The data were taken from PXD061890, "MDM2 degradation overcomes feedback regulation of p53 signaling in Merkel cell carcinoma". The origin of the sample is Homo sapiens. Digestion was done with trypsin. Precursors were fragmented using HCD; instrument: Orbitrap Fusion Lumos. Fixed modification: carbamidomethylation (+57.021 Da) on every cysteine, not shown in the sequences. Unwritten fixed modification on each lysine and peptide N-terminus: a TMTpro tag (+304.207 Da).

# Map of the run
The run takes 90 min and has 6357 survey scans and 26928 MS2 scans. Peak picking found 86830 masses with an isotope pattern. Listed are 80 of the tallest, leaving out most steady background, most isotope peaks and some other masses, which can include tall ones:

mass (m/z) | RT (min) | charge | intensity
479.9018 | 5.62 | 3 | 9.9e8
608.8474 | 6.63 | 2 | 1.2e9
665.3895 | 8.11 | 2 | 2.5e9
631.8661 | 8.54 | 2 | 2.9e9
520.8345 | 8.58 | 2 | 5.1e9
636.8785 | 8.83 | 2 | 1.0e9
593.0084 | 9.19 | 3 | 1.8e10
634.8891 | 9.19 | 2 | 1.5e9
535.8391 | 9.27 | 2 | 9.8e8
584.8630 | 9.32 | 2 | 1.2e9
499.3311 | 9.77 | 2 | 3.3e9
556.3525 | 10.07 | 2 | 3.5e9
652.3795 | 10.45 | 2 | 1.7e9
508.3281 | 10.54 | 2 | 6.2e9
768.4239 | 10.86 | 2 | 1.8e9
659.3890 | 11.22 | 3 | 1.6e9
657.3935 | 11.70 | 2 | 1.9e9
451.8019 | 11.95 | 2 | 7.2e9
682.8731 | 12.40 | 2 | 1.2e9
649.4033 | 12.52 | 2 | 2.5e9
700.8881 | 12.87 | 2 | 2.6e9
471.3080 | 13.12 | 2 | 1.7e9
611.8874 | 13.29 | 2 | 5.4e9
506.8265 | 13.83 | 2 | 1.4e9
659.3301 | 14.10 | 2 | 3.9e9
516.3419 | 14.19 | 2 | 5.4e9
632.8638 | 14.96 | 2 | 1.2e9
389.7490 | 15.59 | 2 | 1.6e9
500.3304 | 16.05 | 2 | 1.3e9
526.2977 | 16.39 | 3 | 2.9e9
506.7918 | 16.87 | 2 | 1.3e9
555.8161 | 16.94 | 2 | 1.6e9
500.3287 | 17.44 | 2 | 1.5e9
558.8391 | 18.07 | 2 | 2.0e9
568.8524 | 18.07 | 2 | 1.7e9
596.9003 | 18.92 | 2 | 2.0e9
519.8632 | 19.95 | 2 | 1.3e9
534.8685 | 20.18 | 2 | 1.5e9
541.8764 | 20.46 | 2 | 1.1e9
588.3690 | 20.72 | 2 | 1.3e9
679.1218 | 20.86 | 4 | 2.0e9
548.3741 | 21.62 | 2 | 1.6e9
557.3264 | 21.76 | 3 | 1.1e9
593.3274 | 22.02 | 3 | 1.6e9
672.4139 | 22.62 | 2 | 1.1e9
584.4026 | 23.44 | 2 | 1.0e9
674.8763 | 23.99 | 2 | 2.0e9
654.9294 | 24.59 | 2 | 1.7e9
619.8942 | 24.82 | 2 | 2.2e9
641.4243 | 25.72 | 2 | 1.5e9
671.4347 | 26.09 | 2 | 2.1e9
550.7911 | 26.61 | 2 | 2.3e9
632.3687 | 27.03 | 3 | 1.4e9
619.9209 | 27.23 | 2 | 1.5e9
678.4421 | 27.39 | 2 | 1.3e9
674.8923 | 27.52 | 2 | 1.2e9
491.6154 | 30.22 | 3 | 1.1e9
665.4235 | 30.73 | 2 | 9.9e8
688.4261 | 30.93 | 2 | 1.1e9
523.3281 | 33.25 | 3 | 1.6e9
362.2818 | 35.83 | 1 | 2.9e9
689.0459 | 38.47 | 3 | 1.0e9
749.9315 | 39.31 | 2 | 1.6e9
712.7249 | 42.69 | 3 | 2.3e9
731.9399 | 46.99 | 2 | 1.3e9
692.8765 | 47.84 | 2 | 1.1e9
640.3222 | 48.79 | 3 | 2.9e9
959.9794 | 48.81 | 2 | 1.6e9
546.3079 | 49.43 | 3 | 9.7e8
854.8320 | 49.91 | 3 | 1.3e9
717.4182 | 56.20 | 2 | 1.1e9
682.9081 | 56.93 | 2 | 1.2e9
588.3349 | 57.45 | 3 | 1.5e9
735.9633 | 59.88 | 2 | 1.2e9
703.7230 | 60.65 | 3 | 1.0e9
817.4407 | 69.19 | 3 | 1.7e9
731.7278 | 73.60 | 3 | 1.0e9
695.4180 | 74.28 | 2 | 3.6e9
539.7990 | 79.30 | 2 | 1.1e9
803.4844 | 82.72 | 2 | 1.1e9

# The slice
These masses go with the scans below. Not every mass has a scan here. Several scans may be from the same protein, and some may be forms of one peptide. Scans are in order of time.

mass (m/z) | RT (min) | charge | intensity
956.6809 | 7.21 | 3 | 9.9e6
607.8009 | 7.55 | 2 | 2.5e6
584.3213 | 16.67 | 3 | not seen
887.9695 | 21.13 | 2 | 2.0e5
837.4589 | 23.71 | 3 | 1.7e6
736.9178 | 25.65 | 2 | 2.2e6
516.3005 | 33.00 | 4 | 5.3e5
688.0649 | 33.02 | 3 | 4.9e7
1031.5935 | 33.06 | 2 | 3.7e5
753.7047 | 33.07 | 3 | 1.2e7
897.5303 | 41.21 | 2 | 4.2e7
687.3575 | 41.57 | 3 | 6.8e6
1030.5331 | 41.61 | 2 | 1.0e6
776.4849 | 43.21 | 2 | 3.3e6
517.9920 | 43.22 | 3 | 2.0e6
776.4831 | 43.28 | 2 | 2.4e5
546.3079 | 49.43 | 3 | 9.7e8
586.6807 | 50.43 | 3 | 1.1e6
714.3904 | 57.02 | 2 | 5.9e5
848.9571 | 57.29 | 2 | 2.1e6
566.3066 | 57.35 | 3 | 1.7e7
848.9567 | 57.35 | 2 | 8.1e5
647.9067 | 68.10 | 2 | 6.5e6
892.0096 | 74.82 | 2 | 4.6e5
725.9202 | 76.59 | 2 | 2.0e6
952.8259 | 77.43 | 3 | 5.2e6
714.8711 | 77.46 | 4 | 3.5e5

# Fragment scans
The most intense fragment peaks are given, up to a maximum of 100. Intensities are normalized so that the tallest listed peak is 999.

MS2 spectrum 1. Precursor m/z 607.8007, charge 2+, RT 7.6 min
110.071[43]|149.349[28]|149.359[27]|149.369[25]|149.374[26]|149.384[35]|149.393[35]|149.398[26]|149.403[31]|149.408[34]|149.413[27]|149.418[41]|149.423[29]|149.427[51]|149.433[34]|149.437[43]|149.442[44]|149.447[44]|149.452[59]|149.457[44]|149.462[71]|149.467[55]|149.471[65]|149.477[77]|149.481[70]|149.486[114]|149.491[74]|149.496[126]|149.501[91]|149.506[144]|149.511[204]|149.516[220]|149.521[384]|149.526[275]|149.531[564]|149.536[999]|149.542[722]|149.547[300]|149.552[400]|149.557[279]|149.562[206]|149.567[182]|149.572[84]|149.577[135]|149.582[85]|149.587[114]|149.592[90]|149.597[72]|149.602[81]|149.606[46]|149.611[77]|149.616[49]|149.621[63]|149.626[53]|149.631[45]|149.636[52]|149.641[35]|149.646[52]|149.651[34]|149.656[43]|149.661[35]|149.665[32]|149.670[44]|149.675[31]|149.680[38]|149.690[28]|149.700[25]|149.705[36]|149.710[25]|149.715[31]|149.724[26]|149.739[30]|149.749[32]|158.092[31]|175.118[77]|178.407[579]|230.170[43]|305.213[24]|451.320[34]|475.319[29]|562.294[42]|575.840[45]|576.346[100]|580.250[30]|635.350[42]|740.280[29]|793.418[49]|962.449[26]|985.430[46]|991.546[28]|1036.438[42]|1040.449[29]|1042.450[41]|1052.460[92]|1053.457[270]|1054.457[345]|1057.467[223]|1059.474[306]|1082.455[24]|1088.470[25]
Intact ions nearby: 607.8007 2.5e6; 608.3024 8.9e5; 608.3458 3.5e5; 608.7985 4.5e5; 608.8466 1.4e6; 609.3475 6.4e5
Assignment: GLCTGCSR - high, 90%
Source protein: E3 ubiquitin-protein ligase UBR4 (UBR4, Q5T4S7)
Peak assignments:
y1-NH3 158.092
y1 175.118
whole tag 305.213
b2 475.319
y5 580.250
b3 635.350
y6 740.280
b5 793.418

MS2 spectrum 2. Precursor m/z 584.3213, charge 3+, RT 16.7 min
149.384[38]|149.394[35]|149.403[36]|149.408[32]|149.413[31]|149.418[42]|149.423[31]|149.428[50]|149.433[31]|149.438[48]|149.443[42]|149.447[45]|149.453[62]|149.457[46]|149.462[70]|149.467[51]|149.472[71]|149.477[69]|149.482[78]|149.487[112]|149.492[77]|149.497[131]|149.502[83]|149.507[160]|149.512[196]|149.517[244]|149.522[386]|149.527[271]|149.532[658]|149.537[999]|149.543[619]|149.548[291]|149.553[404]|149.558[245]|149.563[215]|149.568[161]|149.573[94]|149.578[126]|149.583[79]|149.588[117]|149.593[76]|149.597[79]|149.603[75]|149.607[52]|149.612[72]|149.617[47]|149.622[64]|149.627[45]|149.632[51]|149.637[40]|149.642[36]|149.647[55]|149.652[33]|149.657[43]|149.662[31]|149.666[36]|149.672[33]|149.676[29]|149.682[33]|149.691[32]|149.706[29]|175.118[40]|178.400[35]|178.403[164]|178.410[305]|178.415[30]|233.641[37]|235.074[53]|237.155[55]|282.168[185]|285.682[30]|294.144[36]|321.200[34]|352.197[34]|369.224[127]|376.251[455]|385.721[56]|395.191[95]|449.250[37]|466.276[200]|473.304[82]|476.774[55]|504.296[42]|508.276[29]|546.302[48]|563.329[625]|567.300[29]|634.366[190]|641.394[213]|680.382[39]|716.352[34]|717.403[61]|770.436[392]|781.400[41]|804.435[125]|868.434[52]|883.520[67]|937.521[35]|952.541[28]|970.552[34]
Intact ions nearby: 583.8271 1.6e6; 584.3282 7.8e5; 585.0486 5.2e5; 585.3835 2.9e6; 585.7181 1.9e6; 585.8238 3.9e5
Assignment: APPAELSM[Oxidation]APPPPR - very high, 99%
Source protein: E3 ubiquitin-protein ligase Hakai (CBLL1, Q75N03)
Peak assignments:
y1 175.118
y4²⁺ 233.641
y5²⁺ 282.168
y3-NH3 352.197
y3 369.224
b1 376.251
internal PPAE 395.191
y4-NH3 449.250
y4 466.276
b2 473.304
internal PPAEL 508.276
y5-NH3 546.302
y5 563.329
y6 634.366
b4 641.394
y7-CH4SO 717.403
b5 770.436
y7 781.400
y8-CH4SO 804.435
y8 868.434
b6 883.520
b7-H2O 952.541
b7 970.552

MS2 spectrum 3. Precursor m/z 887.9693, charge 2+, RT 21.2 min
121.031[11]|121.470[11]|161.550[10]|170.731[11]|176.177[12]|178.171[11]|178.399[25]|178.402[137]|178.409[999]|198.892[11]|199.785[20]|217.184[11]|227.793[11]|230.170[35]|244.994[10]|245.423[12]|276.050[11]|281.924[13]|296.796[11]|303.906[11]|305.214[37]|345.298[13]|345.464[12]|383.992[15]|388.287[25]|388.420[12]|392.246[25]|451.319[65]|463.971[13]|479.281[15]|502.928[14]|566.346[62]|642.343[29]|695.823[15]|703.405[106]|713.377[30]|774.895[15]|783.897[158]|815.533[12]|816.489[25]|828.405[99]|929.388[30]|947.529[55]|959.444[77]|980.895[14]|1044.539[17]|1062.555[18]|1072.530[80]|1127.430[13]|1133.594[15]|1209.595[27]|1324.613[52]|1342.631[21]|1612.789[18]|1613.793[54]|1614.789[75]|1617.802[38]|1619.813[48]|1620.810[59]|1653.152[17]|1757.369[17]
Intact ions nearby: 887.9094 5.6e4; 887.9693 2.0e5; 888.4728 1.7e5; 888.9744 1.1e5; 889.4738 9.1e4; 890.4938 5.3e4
Assignment: SSYADMLHDK - very high, 99%
Source protein: Protein arginine N-methyltransferase 7 (PRMT7, Q9NVM4)
Peak assignments:
whole tag 305.214
b1 392.246
y1 451.319
b2 479.281
y2 566.346
b3 642.343
y3 703.405
b4 713.377
y4 816.489
b5 828.405
y5 947.529
b6 959.444
y6-H2O 1044.539
y6 1062.555
b7 1072.530
y7 1133.594
b8 1209.595
b9 1324.613

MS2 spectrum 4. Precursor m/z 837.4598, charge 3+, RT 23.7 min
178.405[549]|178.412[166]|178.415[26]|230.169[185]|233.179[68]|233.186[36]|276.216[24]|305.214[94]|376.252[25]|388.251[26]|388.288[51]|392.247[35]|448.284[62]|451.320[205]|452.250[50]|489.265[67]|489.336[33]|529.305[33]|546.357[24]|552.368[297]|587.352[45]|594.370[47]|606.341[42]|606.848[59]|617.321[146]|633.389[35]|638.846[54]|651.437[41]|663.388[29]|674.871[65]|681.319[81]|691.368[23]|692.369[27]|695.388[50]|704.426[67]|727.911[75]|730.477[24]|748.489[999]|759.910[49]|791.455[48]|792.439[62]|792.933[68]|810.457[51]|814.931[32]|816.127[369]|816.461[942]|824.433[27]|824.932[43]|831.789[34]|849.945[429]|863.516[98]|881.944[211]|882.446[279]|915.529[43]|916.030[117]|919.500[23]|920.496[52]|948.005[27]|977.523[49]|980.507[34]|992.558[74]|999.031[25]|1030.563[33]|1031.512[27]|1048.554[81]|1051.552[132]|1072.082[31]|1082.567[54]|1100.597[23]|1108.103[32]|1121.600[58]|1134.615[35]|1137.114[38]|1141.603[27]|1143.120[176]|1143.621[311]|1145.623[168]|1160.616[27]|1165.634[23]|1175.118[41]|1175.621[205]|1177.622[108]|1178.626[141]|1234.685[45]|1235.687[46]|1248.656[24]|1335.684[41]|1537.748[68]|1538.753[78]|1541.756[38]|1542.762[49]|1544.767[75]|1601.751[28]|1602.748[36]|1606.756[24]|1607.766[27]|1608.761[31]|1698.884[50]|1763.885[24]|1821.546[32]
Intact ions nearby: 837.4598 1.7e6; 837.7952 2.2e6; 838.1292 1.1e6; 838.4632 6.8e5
Assignment: M[Oxidation]NDYKLEEDPVTK - very high, 99%
Source protein: Protein canopy homolog 1 (CNPY1, Q3B7I2)
Peak assignments:
whole tag 305.214
y1 451.320
b1 452.250
y2 552.368
b3-CH4SO 617.321
b5²⁺ 638.846
y3 651.437
b3 681.319
b6²⁺ 695.388
y4-H2O 730.477
y4 748.489
b7²⁺ 759.910
p-CH4SO³⁺ 816.127
p-CH4SO³⁺+i 816.461
b8²⁺ 824.433
b8²⁺+i 824.932
p-NH3³⁺ 831.789
y5 863.516
b9²⁺ 881.944
b9²⁺+i 882.446
y10²⁺ 915.529
y6 992.558
y7 1121.600
y8 1234.685
y8+i 1235.687
b9-CH4SO 1698.884

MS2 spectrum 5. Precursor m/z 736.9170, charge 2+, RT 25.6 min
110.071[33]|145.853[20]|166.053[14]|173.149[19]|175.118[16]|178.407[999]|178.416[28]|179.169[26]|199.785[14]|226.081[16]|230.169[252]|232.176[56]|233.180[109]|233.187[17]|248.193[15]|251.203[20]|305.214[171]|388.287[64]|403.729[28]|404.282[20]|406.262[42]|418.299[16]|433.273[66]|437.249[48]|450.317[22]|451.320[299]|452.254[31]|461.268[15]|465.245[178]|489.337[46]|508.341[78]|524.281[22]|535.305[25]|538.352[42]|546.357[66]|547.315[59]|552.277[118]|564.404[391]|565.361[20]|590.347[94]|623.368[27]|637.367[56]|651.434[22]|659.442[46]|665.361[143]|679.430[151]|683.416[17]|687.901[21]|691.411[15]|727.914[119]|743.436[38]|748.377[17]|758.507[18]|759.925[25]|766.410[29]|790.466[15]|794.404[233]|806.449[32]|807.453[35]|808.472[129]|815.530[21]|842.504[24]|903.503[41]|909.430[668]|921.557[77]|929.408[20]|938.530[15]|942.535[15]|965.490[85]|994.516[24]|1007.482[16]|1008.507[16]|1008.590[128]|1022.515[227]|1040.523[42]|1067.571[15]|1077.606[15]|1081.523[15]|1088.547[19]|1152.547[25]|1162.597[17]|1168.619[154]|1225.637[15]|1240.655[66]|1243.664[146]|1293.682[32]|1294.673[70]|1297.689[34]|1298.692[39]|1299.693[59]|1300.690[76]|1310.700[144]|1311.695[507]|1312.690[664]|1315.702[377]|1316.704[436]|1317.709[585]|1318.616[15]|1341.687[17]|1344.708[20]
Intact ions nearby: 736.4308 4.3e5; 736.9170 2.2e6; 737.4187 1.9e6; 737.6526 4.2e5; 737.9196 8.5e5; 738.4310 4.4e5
Assignment: CSLEDLK - very high, 99%
Source protein: Transcription factor Dp-2 (TFDP2, Q14188)
Peak assignments:
whole tag 305.214
a1 437.249
y1 451.320
b1 465.245
a2 524.281
b2 552.277
y2 564.404
a3 637.367
b3 665.361
y3 679.430
p-H2O²⁺ 727.914
a4 766.410
y4-H2O 790.466
b4 794.404
y4 808.472
b5 909.430
y5 921.557
a6 994.516
y6 1008.590
b6 1022.515

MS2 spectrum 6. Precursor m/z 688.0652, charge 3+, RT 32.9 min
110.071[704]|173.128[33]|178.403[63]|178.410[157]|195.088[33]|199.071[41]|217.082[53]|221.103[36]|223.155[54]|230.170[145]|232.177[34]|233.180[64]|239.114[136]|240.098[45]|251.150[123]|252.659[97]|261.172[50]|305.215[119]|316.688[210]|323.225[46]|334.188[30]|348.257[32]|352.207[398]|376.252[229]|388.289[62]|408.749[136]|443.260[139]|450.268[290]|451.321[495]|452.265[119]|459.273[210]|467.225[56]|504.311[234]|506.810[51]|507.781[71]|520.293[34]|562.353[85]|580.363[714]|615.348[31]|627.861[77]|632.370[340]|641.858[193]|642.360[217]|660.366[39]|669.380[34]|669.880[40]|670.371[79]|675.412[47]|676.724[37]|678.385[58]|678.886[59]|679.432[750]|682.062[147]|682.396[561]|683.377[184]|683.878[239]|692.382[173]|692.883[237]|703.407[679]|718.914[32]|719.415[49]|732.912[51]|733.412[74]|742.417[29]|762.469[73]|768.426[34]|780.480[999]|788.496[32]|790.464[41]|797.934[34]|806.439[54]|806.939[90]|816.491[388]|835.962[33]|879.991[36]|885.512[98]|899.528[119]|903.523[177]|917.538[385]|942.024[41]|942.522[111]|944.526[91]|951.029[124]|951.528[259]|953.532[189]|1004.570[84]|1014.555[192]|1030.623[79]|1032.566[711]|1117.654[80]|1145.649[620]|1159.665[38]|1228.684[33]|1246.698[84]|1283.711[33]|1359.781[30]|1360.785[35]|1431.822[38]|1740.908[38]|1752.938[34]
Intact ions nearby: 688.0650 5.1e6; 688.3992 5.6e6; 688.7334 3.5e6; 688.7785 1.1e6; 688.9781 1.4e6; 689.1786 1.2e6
Assignment: AQQALSELHTVEK - very high, 99%
Source protein: E3 ubiquitin-protein ligase UBR4 (UBR4, Q5T4S7)
Peak assignments:
imm. H 110.071
internal SE-H2O 199.071
internal SE 217.082
internal HT-H2O 221.103
internal LH-CO 223.155
internal HT 239.114
internal LH 251.150
whole tag 305.215
a1 348.257
b1 376.252
y5-H2O²⁺ 450.268
y1 451.321
y5²⁺ 459.273
internal SELH 467.225
b2 504.311
y6-H2O²⁺ 506.810
y2-H2O 562.353
y2 580.363
b3-NH3 615.348
b3 632.370
b9²⁺ 641.858
b9²⁺+i 642.360
a4 675.412
y3 679.432
p-H2O³⁺ 682.062
p-NH3³⁺ 682.396
b10-H2O²⁺ 683.377
b10-H2O²⁺+i 683.878
b10²⁺ 692.382
b10²⁺+i 692.883
b4 703.407
b11-H2O²⁺ 732.912
b11-H2O²⁺+i 733.412
y4-H2O 762.469
y4 780.480
a5 788.496
b12²⁺ 806.439
b12²⁺+i 806.939
b5 816.491
b6-H2O 885.512
y5-H2O 899.528
b6 903.523
y5 917.538
a7 1004.570
b7-H2O 1014.555
y6 1030.623
b7 1032.566
a8 1117.654
b8 1145.649
y7 1159.665
y8-H2O 1228.684
y8 1246.698
y9 1359.781
y9+i 1360.785

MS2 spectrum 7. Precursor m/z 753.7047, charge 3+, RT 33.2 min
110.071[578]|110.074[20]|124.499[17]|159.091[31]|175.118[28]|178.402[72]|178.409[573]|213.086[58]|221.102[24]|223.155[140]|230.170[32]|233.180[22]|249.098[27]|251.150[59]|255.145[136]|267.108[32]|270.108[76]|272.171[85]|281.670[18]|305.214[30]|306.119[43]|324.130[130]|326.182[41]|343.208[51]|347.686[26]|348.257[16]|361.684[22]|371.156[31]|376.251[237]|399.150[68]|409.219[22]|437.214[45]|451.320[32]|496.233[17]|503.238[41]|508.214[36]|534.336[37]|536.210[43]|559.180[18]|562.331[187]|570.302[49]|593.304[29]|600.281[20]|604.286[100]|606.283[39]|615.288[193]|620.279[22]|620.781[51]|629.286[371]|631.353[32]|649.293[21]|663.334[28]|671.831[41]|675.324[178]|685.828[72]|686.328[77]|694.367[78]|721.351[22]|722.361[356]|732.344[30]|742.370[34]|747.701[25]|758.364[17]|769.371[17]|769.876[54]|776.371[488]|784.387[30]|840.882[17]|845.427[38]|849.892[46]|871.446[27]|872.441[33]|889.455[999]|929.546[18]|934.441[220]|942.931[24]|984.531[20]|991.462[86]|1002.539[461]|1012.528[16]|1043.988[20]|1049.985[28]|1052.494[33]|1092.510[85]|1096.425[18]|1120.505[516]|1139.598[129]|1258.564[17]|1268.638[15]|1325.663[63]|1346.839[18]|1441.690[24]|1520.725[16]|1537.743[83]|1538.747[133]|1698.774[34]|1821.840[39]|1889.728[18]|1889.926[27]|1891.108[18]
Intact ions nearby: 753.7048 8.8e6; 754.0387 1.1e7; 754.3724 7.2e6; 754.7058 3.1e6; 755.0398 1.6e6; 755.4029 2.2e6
Assignment: AWCPDGEHILTATCAPR - very high, 99%
Source protein: Eukaryotic translation initiation factor 2A (EIF2A, Q9BY44)
Peak assignments:
imm. H 110.071
imm. W 159.091
y1 175.118
internal PD 213.086
internal HI-CO 223.155
internal EH-H2O 249.098
internal HI 251.150
y2-NH3 255.145
internal EH 267.108
internal PDG 270.108
y2 272.171
whole tag 305.214
internal GEH-H2O 306.119
internal GEH 324.130
y3-NH3 326.182
y3 343.208
a1 348.257
b1 376.251
internal PDGE 399.150
internal GEHI 437.214
y4 503.238
a2 534.336
internal PDGEH 536.210
b2 562.331
y10²⁺ 570.302
y5 604.286
b8-H2O²⁺ 620.279
b8²⁺ 629.286
internal PDGEHI 649.293
y12²⁺ 663.334
y6 675.324
b9²⁺ 685.828
b9²⁺+i 686.328
a3 694.367
b3 722.361
b10²⁺ 742.370
p-H2O³⁺ 747.701
y7-H2O 758.364
y14²⁺ 769.371
y7 776.371
y15-NH3²⁺ 840.882
y8-H2O 871.446
y8 889.455
b5 934.441
y9-H2O 984.531
b6 991.462
y9 1002.539
a7 1092.510
b7 1120.505
y10 1139.598
y11 1268.638
y12 1325.663
y14-NH3 1520.725
y14 1537.743
y14+i 1538.747

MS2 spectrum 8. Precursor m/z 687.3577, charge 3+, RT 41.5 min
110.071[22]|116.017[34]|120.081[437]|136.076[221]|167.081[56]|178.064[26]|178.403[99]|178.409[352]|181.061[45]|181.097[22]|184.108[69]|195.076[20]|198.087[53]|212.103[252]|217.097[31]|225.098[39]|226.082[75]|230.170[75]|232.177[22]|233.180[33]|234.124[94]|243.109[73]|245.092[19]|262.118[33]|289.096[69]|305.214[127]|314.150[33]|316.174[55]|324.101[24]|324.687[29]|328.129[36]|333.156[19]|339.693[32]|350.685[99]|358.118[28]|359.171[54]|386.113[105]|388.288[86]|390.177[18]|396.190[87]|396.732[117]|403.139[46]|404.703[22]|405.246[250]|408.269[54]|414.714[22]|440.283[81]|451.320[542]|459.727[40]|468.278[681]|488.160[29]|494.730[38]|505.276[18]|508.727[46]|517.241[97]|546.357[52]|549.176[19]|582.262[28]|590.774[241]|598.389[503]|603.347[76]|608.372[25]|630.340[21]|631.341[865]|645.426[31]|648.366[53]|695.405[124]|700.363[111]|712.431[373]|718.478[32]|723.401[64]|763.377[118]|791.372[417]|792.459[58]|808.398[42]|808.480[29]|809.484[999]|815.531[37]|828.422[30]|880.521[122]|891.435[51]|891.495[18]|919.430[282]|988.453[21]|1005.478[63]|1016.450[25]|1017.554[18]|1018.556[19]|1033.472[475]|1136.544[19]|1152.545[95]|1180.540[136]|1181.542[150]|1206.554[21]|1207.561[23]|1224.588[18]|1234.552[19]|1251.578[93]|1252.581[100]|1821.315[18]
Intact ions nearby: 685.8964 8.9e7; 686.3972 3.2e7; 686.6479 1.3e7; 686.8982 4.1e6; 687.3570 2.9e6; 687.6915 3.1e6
Assignment: YYCQNFAPNFK - very high, 99%
Source protein: Nucleus accumbens-associated protein 1 (NACC1, Q96RE7)
Peak assignments:
imm. F 120.081
imm. Y 136.076
internal PN-CO 184.108
internal PN 212.103
internal NF-CO 234.124
internal QN 243.109
internal NF 262.118
internal CQ 289.096
whole tag 305.214
internal YC 324.101
internal NFA 333.156
internal PNF 359.171
internal QNF 390.177
y4-NH3²⁺ 396.732
internal CQN 403.139
y4²⁺ 405.246
a1 440.283
y1 451.320
b1 468.278
y2 598.389
a2 603.347
b2 631.341
y3-NH3 695.405
y3 712.431
a3 763.377
b3 791.372
y4-NH3 792.459
y4 809.484
y5 880.521
a4 891.435
b4 919.430
a5 1005.478
b5-NH3 1016.450
b5 1033.472
a6 1152.545
b6 1180.540
b6+i 1181.542
b7-NH3 1234.552
b7 1251.578
b7+i 1252.581

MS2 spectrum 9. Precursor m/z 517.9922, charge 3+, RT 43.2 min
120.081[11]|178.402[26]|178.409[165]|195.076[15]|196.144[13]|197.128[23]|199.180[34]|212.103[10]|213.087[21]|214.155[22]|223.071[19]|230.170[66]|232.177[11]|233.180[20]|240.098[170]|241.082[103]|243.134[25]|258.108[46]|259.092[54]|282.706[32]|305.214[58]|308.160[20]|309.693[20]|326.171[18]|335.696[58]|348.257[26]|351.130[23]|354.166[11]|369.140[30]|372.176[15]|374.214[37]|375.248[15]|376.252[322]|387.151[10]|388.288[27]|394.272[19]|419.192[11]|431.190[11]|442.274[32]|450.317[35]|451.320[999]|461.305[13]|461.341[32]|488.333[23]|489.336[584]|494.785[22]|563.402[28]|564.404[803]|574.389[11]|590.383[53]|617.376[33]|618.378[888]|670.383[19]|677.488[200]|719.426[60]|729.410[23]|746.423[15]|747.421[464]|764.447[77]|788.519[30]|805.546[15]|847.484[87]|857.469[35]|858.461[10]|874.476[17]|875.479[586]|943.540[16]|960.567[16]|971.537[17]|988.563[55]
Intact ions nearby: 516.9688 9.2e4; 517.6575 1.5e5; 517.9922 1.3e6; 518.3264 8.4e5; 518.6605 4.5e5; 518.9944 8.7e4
Assignment: ALEEQLLK - very high, 99%
Source protein: Cysteine-rich hydrophobic domain-containing protein 2 (CHIC2, Q9UKJ5)
Peak assignments:
internal EQ-H2O 240.098
internal EE-H2O 241.082
internal LE 243.134
internal EQ 258.108
internal EE 259.092
y2²⁺ 282.706
whole tag 305.214
a1 348.257
internal LEE-H2O 354.166
internal EEQ-H2O 369.140
internal LEE 372.176
b1 376.252
internal EEQ 387.151
y1 451.320
a2 461.341
b2 489.336
y2 564.404
a3 590.383
b3 618.378
y3 677.488
a4 719.426
b4-H2O 729.410
b4 747.421
y4-NH3 788.519
y4 805.546
a5 847.484
b5-H2O 857.469
b5-NH3 858.461
b5 875.479
a6 960.567
b6-NH3 971.537
b6 988.563

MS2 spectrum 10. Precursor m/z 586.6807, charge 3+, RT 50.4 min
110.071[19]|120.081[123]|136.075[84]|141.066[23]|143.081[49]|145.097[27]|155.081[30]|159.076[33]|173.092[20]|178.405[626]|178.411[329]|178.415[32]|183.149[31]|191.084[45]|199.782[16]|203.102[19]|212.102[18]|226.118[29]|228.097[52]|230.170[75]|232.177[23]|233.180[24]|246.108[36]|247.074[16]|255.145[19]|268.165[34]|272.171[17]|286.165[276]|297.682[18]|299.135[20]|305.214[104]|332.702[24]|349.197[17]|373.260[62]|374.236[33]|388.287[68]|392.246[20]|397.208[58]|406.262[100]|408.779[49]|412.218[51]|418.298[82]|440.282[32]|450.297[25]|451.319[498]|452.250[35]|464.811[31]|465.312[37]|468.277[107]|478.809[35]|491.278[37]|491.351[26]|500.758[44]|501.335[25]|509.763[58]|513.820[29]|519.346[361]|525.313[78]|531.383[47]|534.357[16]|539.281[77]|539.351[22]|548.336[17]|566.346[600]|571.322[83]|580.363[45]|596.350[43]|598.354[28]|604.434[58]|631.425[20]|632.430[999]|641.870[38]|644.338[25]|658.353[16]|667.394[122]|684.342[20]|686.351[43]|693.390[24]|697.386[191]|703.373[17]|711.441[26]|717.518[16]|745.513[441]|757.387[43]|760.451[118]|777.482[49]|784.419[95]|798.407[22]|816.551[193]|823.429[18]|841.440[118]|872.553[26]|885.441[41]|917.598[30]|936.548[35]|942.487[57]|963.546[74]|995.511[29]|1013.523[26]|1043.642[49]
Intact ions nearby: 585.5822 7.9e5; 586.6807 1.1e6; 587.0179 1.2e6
Assignment: TLLLATGSMDK - very high, 99%
Source protein: WD repeat, SAM and U-box domain-containing protein 1 (WDSUB1, Q8N9V3)
Peak assignments:
internal TG-H2O 141.066
internal AT-CO 145.097
internal AT-H2O 155.081
internal TG 159.076
internal AT 173.092
internal TGS-H2O 228.097
internal TGS 246.108
internal MD 247.074
whole tag 305.214
y3²⁺ 349.197
b1 406.262
y5-H2O²⁺ 412.218
y1 451.319
a2 491.351
b2-H2O 501.335
b2 519.346
y2-H2O 548.336
y2 566.346
a3 604.434
b3 632.430
y3 697.386
a4 717.518
b4 745.513
y4 784.419
b5 816.551
y5-H2O 823.429
y5 841.440
b6 917.598
y6 942.487
y7-H2O 995.511
y7 1013.523
b8-H2O 1043.642

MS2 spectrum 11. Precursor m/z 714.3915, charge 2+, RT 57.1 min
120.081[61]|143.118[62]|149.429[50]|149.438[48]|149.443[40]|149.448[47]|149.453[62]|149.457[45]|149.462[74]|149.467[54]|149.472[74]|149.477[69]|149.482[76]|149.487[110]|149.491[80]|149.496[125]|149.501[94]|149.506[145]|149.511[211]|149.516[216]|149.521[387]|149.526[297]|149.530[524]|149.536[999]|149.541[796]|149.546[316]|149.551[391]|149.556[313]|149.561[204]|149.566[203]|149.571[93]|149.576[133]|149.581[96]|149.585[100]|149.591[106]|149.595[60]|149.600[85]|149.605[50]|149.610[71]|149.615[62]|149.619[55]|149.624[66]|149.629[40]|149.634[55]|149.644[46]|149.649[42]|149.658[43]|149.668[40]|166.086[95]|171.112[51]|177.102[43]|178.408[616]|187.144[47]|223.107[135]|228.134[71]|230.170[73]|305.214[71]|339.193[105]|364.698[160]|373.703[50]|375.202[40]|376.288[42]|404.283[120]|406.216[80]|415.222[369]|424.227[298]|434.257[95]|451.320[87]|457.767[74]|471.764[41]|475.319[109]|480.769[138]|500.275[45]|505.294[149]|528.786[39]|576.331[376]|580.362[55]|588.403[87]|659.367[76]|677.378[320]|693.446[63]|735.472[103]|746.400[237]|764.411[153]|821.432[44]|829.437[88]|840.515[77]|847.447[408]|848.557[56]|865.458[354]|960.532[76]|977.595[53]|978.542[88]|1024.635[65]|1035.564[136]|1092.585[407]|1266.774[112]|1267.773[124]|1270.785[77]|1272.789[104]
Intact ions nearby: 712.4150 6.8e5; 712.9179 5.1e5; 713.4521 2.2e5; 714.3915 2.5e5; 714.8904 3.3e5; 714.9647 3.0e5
Assignment: EAATSTLGGLGF - very high, 99%
Source protein: BCL-6 corepressor (BCOR, Q6W2J9)
Peak assignments:
imm. F 120.081
y1 166.086
y2 223.107
internal LGG 228.134
whole tag 305.214
y4-H2O 375.202
b1 434.257
b2 505.294
b3 576.331
b4-H2O 659.367
b4 677.378
b5-H2O 746.400
b5 764.411
b6-H2O 847.447
b6 865.458
b7-H2O 960.532
b7 978.542
b8 1035.564
b9 1092.585

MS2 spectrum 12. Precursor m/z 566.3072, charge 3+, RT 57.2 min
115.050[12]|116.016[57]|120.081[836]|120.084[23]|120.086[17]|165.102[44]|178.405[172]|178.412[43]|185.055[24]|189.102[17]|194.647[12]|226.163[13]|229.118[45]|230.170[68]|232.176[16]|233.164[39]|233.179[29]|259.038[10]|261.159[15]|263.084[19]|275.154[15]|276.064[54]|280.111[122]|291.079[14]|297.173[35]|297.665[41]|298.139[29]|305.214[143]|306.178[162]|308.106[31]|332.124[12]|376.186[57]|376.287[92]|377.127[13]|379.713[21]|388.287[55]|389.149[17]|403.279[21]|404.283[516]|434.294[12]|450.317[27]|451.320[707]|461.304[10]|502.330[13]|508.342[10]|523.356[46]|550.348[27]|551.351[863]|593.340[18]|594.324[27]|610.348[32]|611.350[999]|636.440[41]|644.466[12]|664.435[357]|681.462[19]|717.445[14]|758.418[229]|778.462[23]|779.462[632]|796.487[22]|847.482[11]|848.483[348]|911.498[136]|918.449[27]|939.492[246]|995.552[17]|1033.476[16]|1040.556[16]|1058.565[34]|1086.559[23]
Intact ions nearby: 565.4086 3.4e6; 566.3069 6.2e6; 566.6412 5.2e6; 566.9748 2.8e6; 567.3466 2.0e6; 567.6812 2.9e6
Assignment: VFLDCFCK - very high, 99%
Source protein: E3 ubiquitin-protein ligase UBR4 (UBR4, Q5T4S7)
Peak assignments:
imm. F 120.081
y1²⁺ 226.163
internal LD 229.118
internal FL-CO 233.164
internal FL 261.159
internal DC 276.064
internal CF-CO 280.111
y2-NH3²⁺ 297.665
whole tag 305.214
y2²⁺ 306.178
internal CF 308.106
internal FLD 376.186
a1 376.287
y3²⁺ 379.713
internal LDC 389.149
b1 404.283
y1-NH3 434.294
y1 451.320
a2 523.356
b2 551.351
y2-H2O 593.340
y2-NH3 594.324
y2 611.350
a3 636.440
b3 664.435
y3 758.418
b4 779.462
a5 911.498
y4 918.449
b5 939.492
y5 1033.476
a6 1058.565
b6 1086.559

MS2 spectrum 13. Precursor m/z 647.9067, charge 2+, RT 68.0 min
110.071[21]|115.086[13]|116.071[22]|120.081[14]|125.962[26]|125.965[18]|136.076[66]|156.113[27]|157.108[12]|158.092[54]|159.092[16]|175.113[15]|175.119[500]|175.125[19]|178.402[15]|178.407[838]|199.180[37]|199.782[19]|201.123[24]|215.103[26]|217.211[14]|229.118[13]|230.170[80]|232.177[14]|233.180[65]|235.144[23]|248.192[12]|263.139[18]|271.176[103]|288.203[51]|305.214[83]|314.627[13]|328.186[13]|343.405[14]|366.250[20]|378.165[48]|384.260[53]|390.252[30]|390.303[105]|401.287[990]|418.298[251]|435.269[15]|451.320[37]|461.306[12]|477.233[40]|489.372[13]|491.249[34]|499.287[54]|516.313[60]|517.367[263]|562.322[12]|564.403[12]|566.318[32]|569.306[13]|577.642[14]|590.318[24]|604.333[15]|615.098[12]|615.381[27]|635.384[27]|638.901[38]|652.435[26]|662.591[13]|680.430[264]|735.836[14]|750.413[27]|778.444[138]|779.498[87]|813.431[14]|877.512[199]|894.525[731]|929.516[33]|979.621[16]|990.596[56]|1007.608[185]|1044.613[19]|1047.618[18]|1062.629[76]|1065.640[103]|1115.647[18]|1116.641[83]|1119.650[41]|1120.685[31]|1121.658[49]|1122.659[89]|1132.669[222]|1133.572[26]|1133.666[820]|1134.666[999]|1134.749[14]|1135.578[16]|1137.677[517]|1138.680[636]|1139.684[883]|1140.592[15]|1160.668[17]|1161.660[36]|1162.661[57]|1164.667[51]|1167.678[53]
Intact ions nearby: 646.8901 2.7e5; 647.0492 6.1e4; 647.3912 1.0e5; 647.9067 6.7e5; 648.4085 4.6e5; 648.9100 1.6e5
Assignment: LVYVDLLR - very high, 99%
Source protein: BCL-6 corepressor (BCOR, Q6W2J9)
Peak assignments:
imm. Y 136.076
y1-H2O 157.108
y1-NH3 158.092
y1 175.119
y2-NH3 271.176
y2 288.203
whole tag 305.214
internal VDL 328.186
internal YVD 378.165
y3-NH3 384.260
a1 390.303
y3 401.287
b1 418.298
internal VYVD 477.233
a2 489.372
internal YVDL 491.249
y4-NH3 499.287
y4 516.313
b2 517.367
y5 615.381
p-H2O²⁺ 638.901
a3 652.435
b3 680.430
y6 778.444
b4 779.498
y7 877.512
b5 894.525
b6 1007.608
b7 1120.685

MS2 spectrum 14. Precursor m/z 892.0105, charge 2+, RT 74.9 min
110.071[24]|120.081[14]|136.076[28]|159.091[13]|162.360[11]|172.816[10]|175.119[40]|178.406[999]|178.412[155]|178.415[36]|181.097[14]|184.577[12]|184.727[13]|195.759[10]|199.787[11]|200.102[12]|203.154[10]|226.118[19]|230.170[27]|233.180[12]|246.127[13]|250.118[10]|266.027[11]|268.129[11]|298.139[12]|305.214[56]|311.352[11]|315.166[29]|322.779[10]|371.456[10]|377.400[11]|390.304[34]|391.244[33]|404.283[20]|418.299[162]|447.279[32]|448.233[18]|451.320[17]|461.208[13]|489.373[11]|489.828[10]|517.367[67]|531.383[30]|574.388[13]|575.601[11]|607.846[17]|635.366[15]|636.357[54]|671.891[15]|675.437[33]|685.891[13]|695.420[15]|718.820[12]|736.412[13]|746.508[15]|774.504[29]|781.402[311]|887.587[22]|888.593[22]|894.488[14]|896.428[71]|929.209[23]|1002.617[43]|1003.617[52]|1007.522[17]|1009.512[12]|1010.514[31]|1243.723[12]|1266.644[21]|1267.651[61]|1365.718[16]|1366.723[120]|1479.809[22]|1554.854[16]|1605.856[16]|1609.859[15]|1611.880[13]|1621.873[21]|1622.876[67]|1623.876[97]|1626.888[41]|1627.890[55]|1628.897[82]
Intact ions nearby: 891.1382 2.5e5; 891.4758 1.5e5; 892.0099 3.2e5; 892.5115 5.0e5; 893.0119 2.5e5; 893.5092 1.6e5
Assignment: LVGTVLN[Deamidated]GYLCLR - very high, 99%
Source protein: E3 ubiquitin-protein ligase UBR4 (UBR4, Q5T4S7)
Peak assignments:
imm. Y 136.076
y1 175.119
whole tag 305.214
a1 390.304
b1 418.299
y3 448.233
a2 489.373
b2 517.367
b3 574.388
b4 675.437
a5 746.508
b5 774.504
y6 781.402
b6 887.587
b6+i 888.593
y7 896.428
b7 1002.617
b7+i 1003.617
y8 1009.512
y11 1266.644
y12 1365.718

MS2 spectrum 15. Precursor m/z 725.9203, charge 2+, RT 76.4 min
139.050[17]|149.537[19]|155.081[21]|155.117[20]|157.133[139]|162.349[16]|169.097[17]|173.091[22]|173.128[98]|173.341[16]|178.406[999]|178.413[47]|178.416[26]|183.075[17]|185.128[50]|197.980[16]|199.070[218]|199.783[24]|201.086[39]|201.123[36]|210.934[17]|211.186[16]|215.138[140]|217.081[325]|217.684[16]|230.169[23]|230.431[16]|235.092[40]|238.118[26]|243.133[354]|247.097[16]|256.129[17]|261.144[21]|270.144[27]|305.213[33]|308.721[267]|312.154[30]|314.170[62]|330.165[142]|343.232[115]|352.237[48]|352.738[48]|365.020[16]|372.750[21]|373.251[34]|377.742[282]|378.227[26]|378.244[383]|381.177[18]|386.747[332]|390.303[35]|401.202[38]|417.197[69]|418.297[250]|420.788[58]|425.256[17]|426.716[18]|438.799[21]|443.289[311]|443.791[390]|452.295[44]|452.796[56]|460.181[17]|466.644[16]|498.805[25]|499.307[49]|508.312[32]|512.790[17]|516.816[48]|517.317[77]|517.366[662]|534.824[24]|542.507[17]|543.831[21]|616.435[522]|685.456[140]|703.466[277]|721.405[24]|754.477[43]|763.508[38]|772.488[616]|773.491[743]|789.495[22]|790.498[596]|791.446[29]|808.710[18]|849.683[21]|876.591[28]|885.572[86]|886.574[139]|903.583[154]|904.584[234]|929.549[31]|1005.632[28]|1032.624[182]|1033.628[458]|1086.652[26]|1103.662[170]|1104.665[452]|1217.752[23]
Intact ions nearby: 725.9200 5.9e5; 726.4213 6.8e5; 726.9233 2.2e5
Assignment: LVVSSLEALES - very high, 99%
Source protein: E3 ubiquitin-protein ligase UBR4 (UBR4, Q5T4S7)
Peak assignments:
y2-H2O 217.081
y2 235.092
whole tag 305.213
internal LEA 314.170
y3-H2O 330.165
a1 390.303
y4-H2O 401.202
internal SSLE 417.197
b1 418.297
b2 517.366
b3 616.435
b4-H2O 685.456
b4 703.466
b5-H2O 772.488
b5 790.498
b6-H2O 885.572
b6 903.583
b7 1032.624
b8 1103.662

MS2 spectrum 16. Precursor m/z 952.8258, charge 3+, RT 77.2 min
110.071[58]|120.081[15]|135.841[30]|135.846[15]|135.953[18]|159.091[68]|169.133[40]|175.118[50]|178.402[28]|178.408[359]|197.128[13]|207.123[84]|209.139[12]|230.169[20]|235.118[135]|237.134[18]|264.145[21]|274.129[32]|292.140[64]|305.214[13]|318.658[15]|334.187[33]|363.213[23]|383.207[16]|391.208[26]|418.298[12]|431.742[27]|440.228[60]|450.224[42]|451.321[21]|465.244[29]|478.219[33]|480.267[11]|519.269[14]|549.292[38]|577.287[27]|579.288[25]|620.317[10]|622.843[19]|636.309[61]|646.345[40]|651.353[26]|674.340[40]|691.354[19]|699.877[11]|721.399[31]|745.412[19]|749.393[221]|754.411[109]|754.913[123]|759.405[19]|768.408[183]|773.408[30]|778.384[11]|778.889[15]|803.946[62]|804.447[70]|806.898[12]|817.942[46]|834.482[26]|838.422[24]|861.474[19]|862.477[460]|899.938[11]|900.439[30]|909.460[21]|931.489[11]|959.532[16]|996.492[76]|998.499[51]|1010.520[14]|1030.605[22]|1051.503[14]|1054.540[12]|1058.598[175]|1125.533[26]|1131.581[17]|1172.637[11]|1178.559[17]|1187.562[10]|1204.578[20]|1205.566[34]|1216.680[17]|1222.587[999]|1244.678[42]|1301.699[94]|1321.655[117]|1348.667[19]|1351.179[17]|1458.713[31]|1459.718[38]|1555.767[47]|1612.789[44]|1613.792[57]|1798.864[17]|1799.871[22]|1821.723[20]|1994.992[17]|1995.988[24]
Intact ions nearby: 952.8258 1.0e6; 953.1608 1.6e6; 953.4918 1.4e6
Assignment: CNGLLPVWGPHVPESAFATCLAR - very high, 99%
Source protein: E3 ubiquitin-protein ligase UBR4 (UBR4, Q5T4S7)
Peak assignments:
imm. H 110.071
imm. F 120.081
imm. W 159.091
internal PV-CO 169.133
y1 175.118
internal PV 197.128
internal PH-CO 207.123
internal HV-CO 209.139
internal PH 235.118
internal HV 237.134
internal GPH 292.140
whole tag 305.214
internal PHV 334.187
internal PVW 383.207
internal GPHV 391.208
internal PVWG 440.228
b1 465.244
internal WGPH 478.219
y4 519.269
b2 579.288
y5 620.317
b3 636.309
internal PVWGPH 674.340
y6 691.354
a4 721.399
b4 749.393
b11-H2O²⁺ 759.405
b11²⁺ 768.408
y14²⁺ 778.384
y14²⁺+i 778.889
y15²⁺ 806.898
b12²⁺ 817.942
a5 834.482
y7 838.422
b5 862.477
y16²⁺ 899.938
y8 909.460
b6 959.532
y9 996.492
a7 1030.605
y19²⁺ 1054.540
b7 1058.598
y10 1125.533
y11-H2O 1204.578
y11-NH3 1205.566
a8 1216.680
y11 1222.587
b8 1244.678
b9 1301.699
y12 1321.655
y13 1458.713
y13+i 1459.718
y14 1555.767
y15 1612.789
y15+i 1613.792
y16 1798.864
y16+i 1799.871
y18 1994.992
y18+i 1995.988

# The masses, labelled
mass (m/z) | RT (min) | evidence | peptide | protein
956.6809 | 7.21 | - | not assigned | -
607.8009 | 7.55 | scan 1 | GLCTGCSR | UBR4
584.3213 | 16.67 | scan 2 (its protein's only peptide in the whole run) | APPAELSM[Oxidation]APPPPR | CBLL1 (rests on one peptide)
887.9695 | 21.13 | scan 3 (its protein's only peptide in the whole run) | SSYADMLHDK | PRMT7 (rests on one peptide)
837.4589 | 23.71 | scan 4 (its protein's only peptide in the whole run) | M[Oxidation]NDYKLEEDPVTK | CNPY1 (rests on one peptide)
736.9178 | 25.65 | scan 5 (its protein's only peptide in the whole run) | CSLEDLK | TFDP2 (rests on one peptide)
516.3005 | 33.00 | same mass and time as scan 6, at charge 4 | AQQALSELHTVEK | UBR4
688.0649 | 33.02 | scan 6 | AQQALSELHTVEK | UBR4
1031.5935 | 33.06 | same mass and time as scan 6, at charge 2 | AQQALSELHTVEK | UBR4
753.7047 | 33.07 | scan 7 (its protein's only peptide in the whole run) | AWCPDGEHILTATCAPR | EIF2A (rests on one peptide)
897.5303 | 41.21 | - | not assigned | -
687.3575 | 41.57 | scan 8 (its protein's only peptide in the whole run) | YYCQNFAPNFK | NACC1 (rests on one peptide)
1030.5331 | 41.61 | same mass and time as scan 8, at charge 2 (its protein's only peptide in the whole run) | YYCQNFAPNFK | NACC1 (rests on one peptide)
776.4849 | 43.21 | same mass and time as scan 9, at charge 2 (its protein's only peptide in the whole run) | ALEEQLLK | CHIC2 (rests on one peptide)
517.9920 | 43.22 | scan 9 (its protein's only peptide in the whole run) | ALEEQLLK | CHIC2 (rests on one peptide)
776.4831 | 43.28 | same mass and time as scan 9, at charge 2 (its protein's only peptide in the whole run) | ALEEQLLK | CHIC2 (rests on one peptide)
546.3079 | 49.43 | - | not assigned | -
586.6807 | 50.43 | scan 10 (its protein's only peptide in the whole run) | TLLLATGSMDK | WDSUB1 (rests on one peptide)
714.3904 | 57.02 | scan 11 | EAATSTLGGLGF | BCOR
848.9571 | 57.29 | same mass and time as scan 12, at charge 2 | VFLDCFCK | UBR4
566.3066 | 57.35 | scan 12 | VFLDCFCK | UBR4
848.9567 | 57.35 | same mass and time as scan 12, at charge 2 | VFLDCFCK | UBR4
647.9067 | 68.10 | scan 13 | LVYVDLLR | BCOR
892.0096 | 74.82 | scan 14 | LVGTVLN[Deamidated]GYLCLR | UBR4
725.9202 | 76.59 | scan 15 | LVVSSLEALES | UBR4
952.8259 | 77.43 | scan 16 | CNGLLPVWGPHVPESAFATCLAR | UBR4
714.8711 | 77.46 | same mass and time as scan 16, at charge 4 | CNGLLPVWGPHVPESAFATCLAR | UBR4

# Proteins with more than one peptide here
- Scans 1, 6, 12, 14, 15 and 16: 6 peptides of E3 ubiquitin-protein ligase UBR4 (UBR4, Q5T4S7). These scans cover residues 135-142, 1838-1850, 2478-2488, 4262-4274, 4657-4664 and 4916-4938 of its 5183 residues.
- Scans 11 and 13: 2 peptides of BCL-6 corepressor (BCOR, Q6W2J9). These scans cover residues 103-114 and 803-810 of its 1755 residues.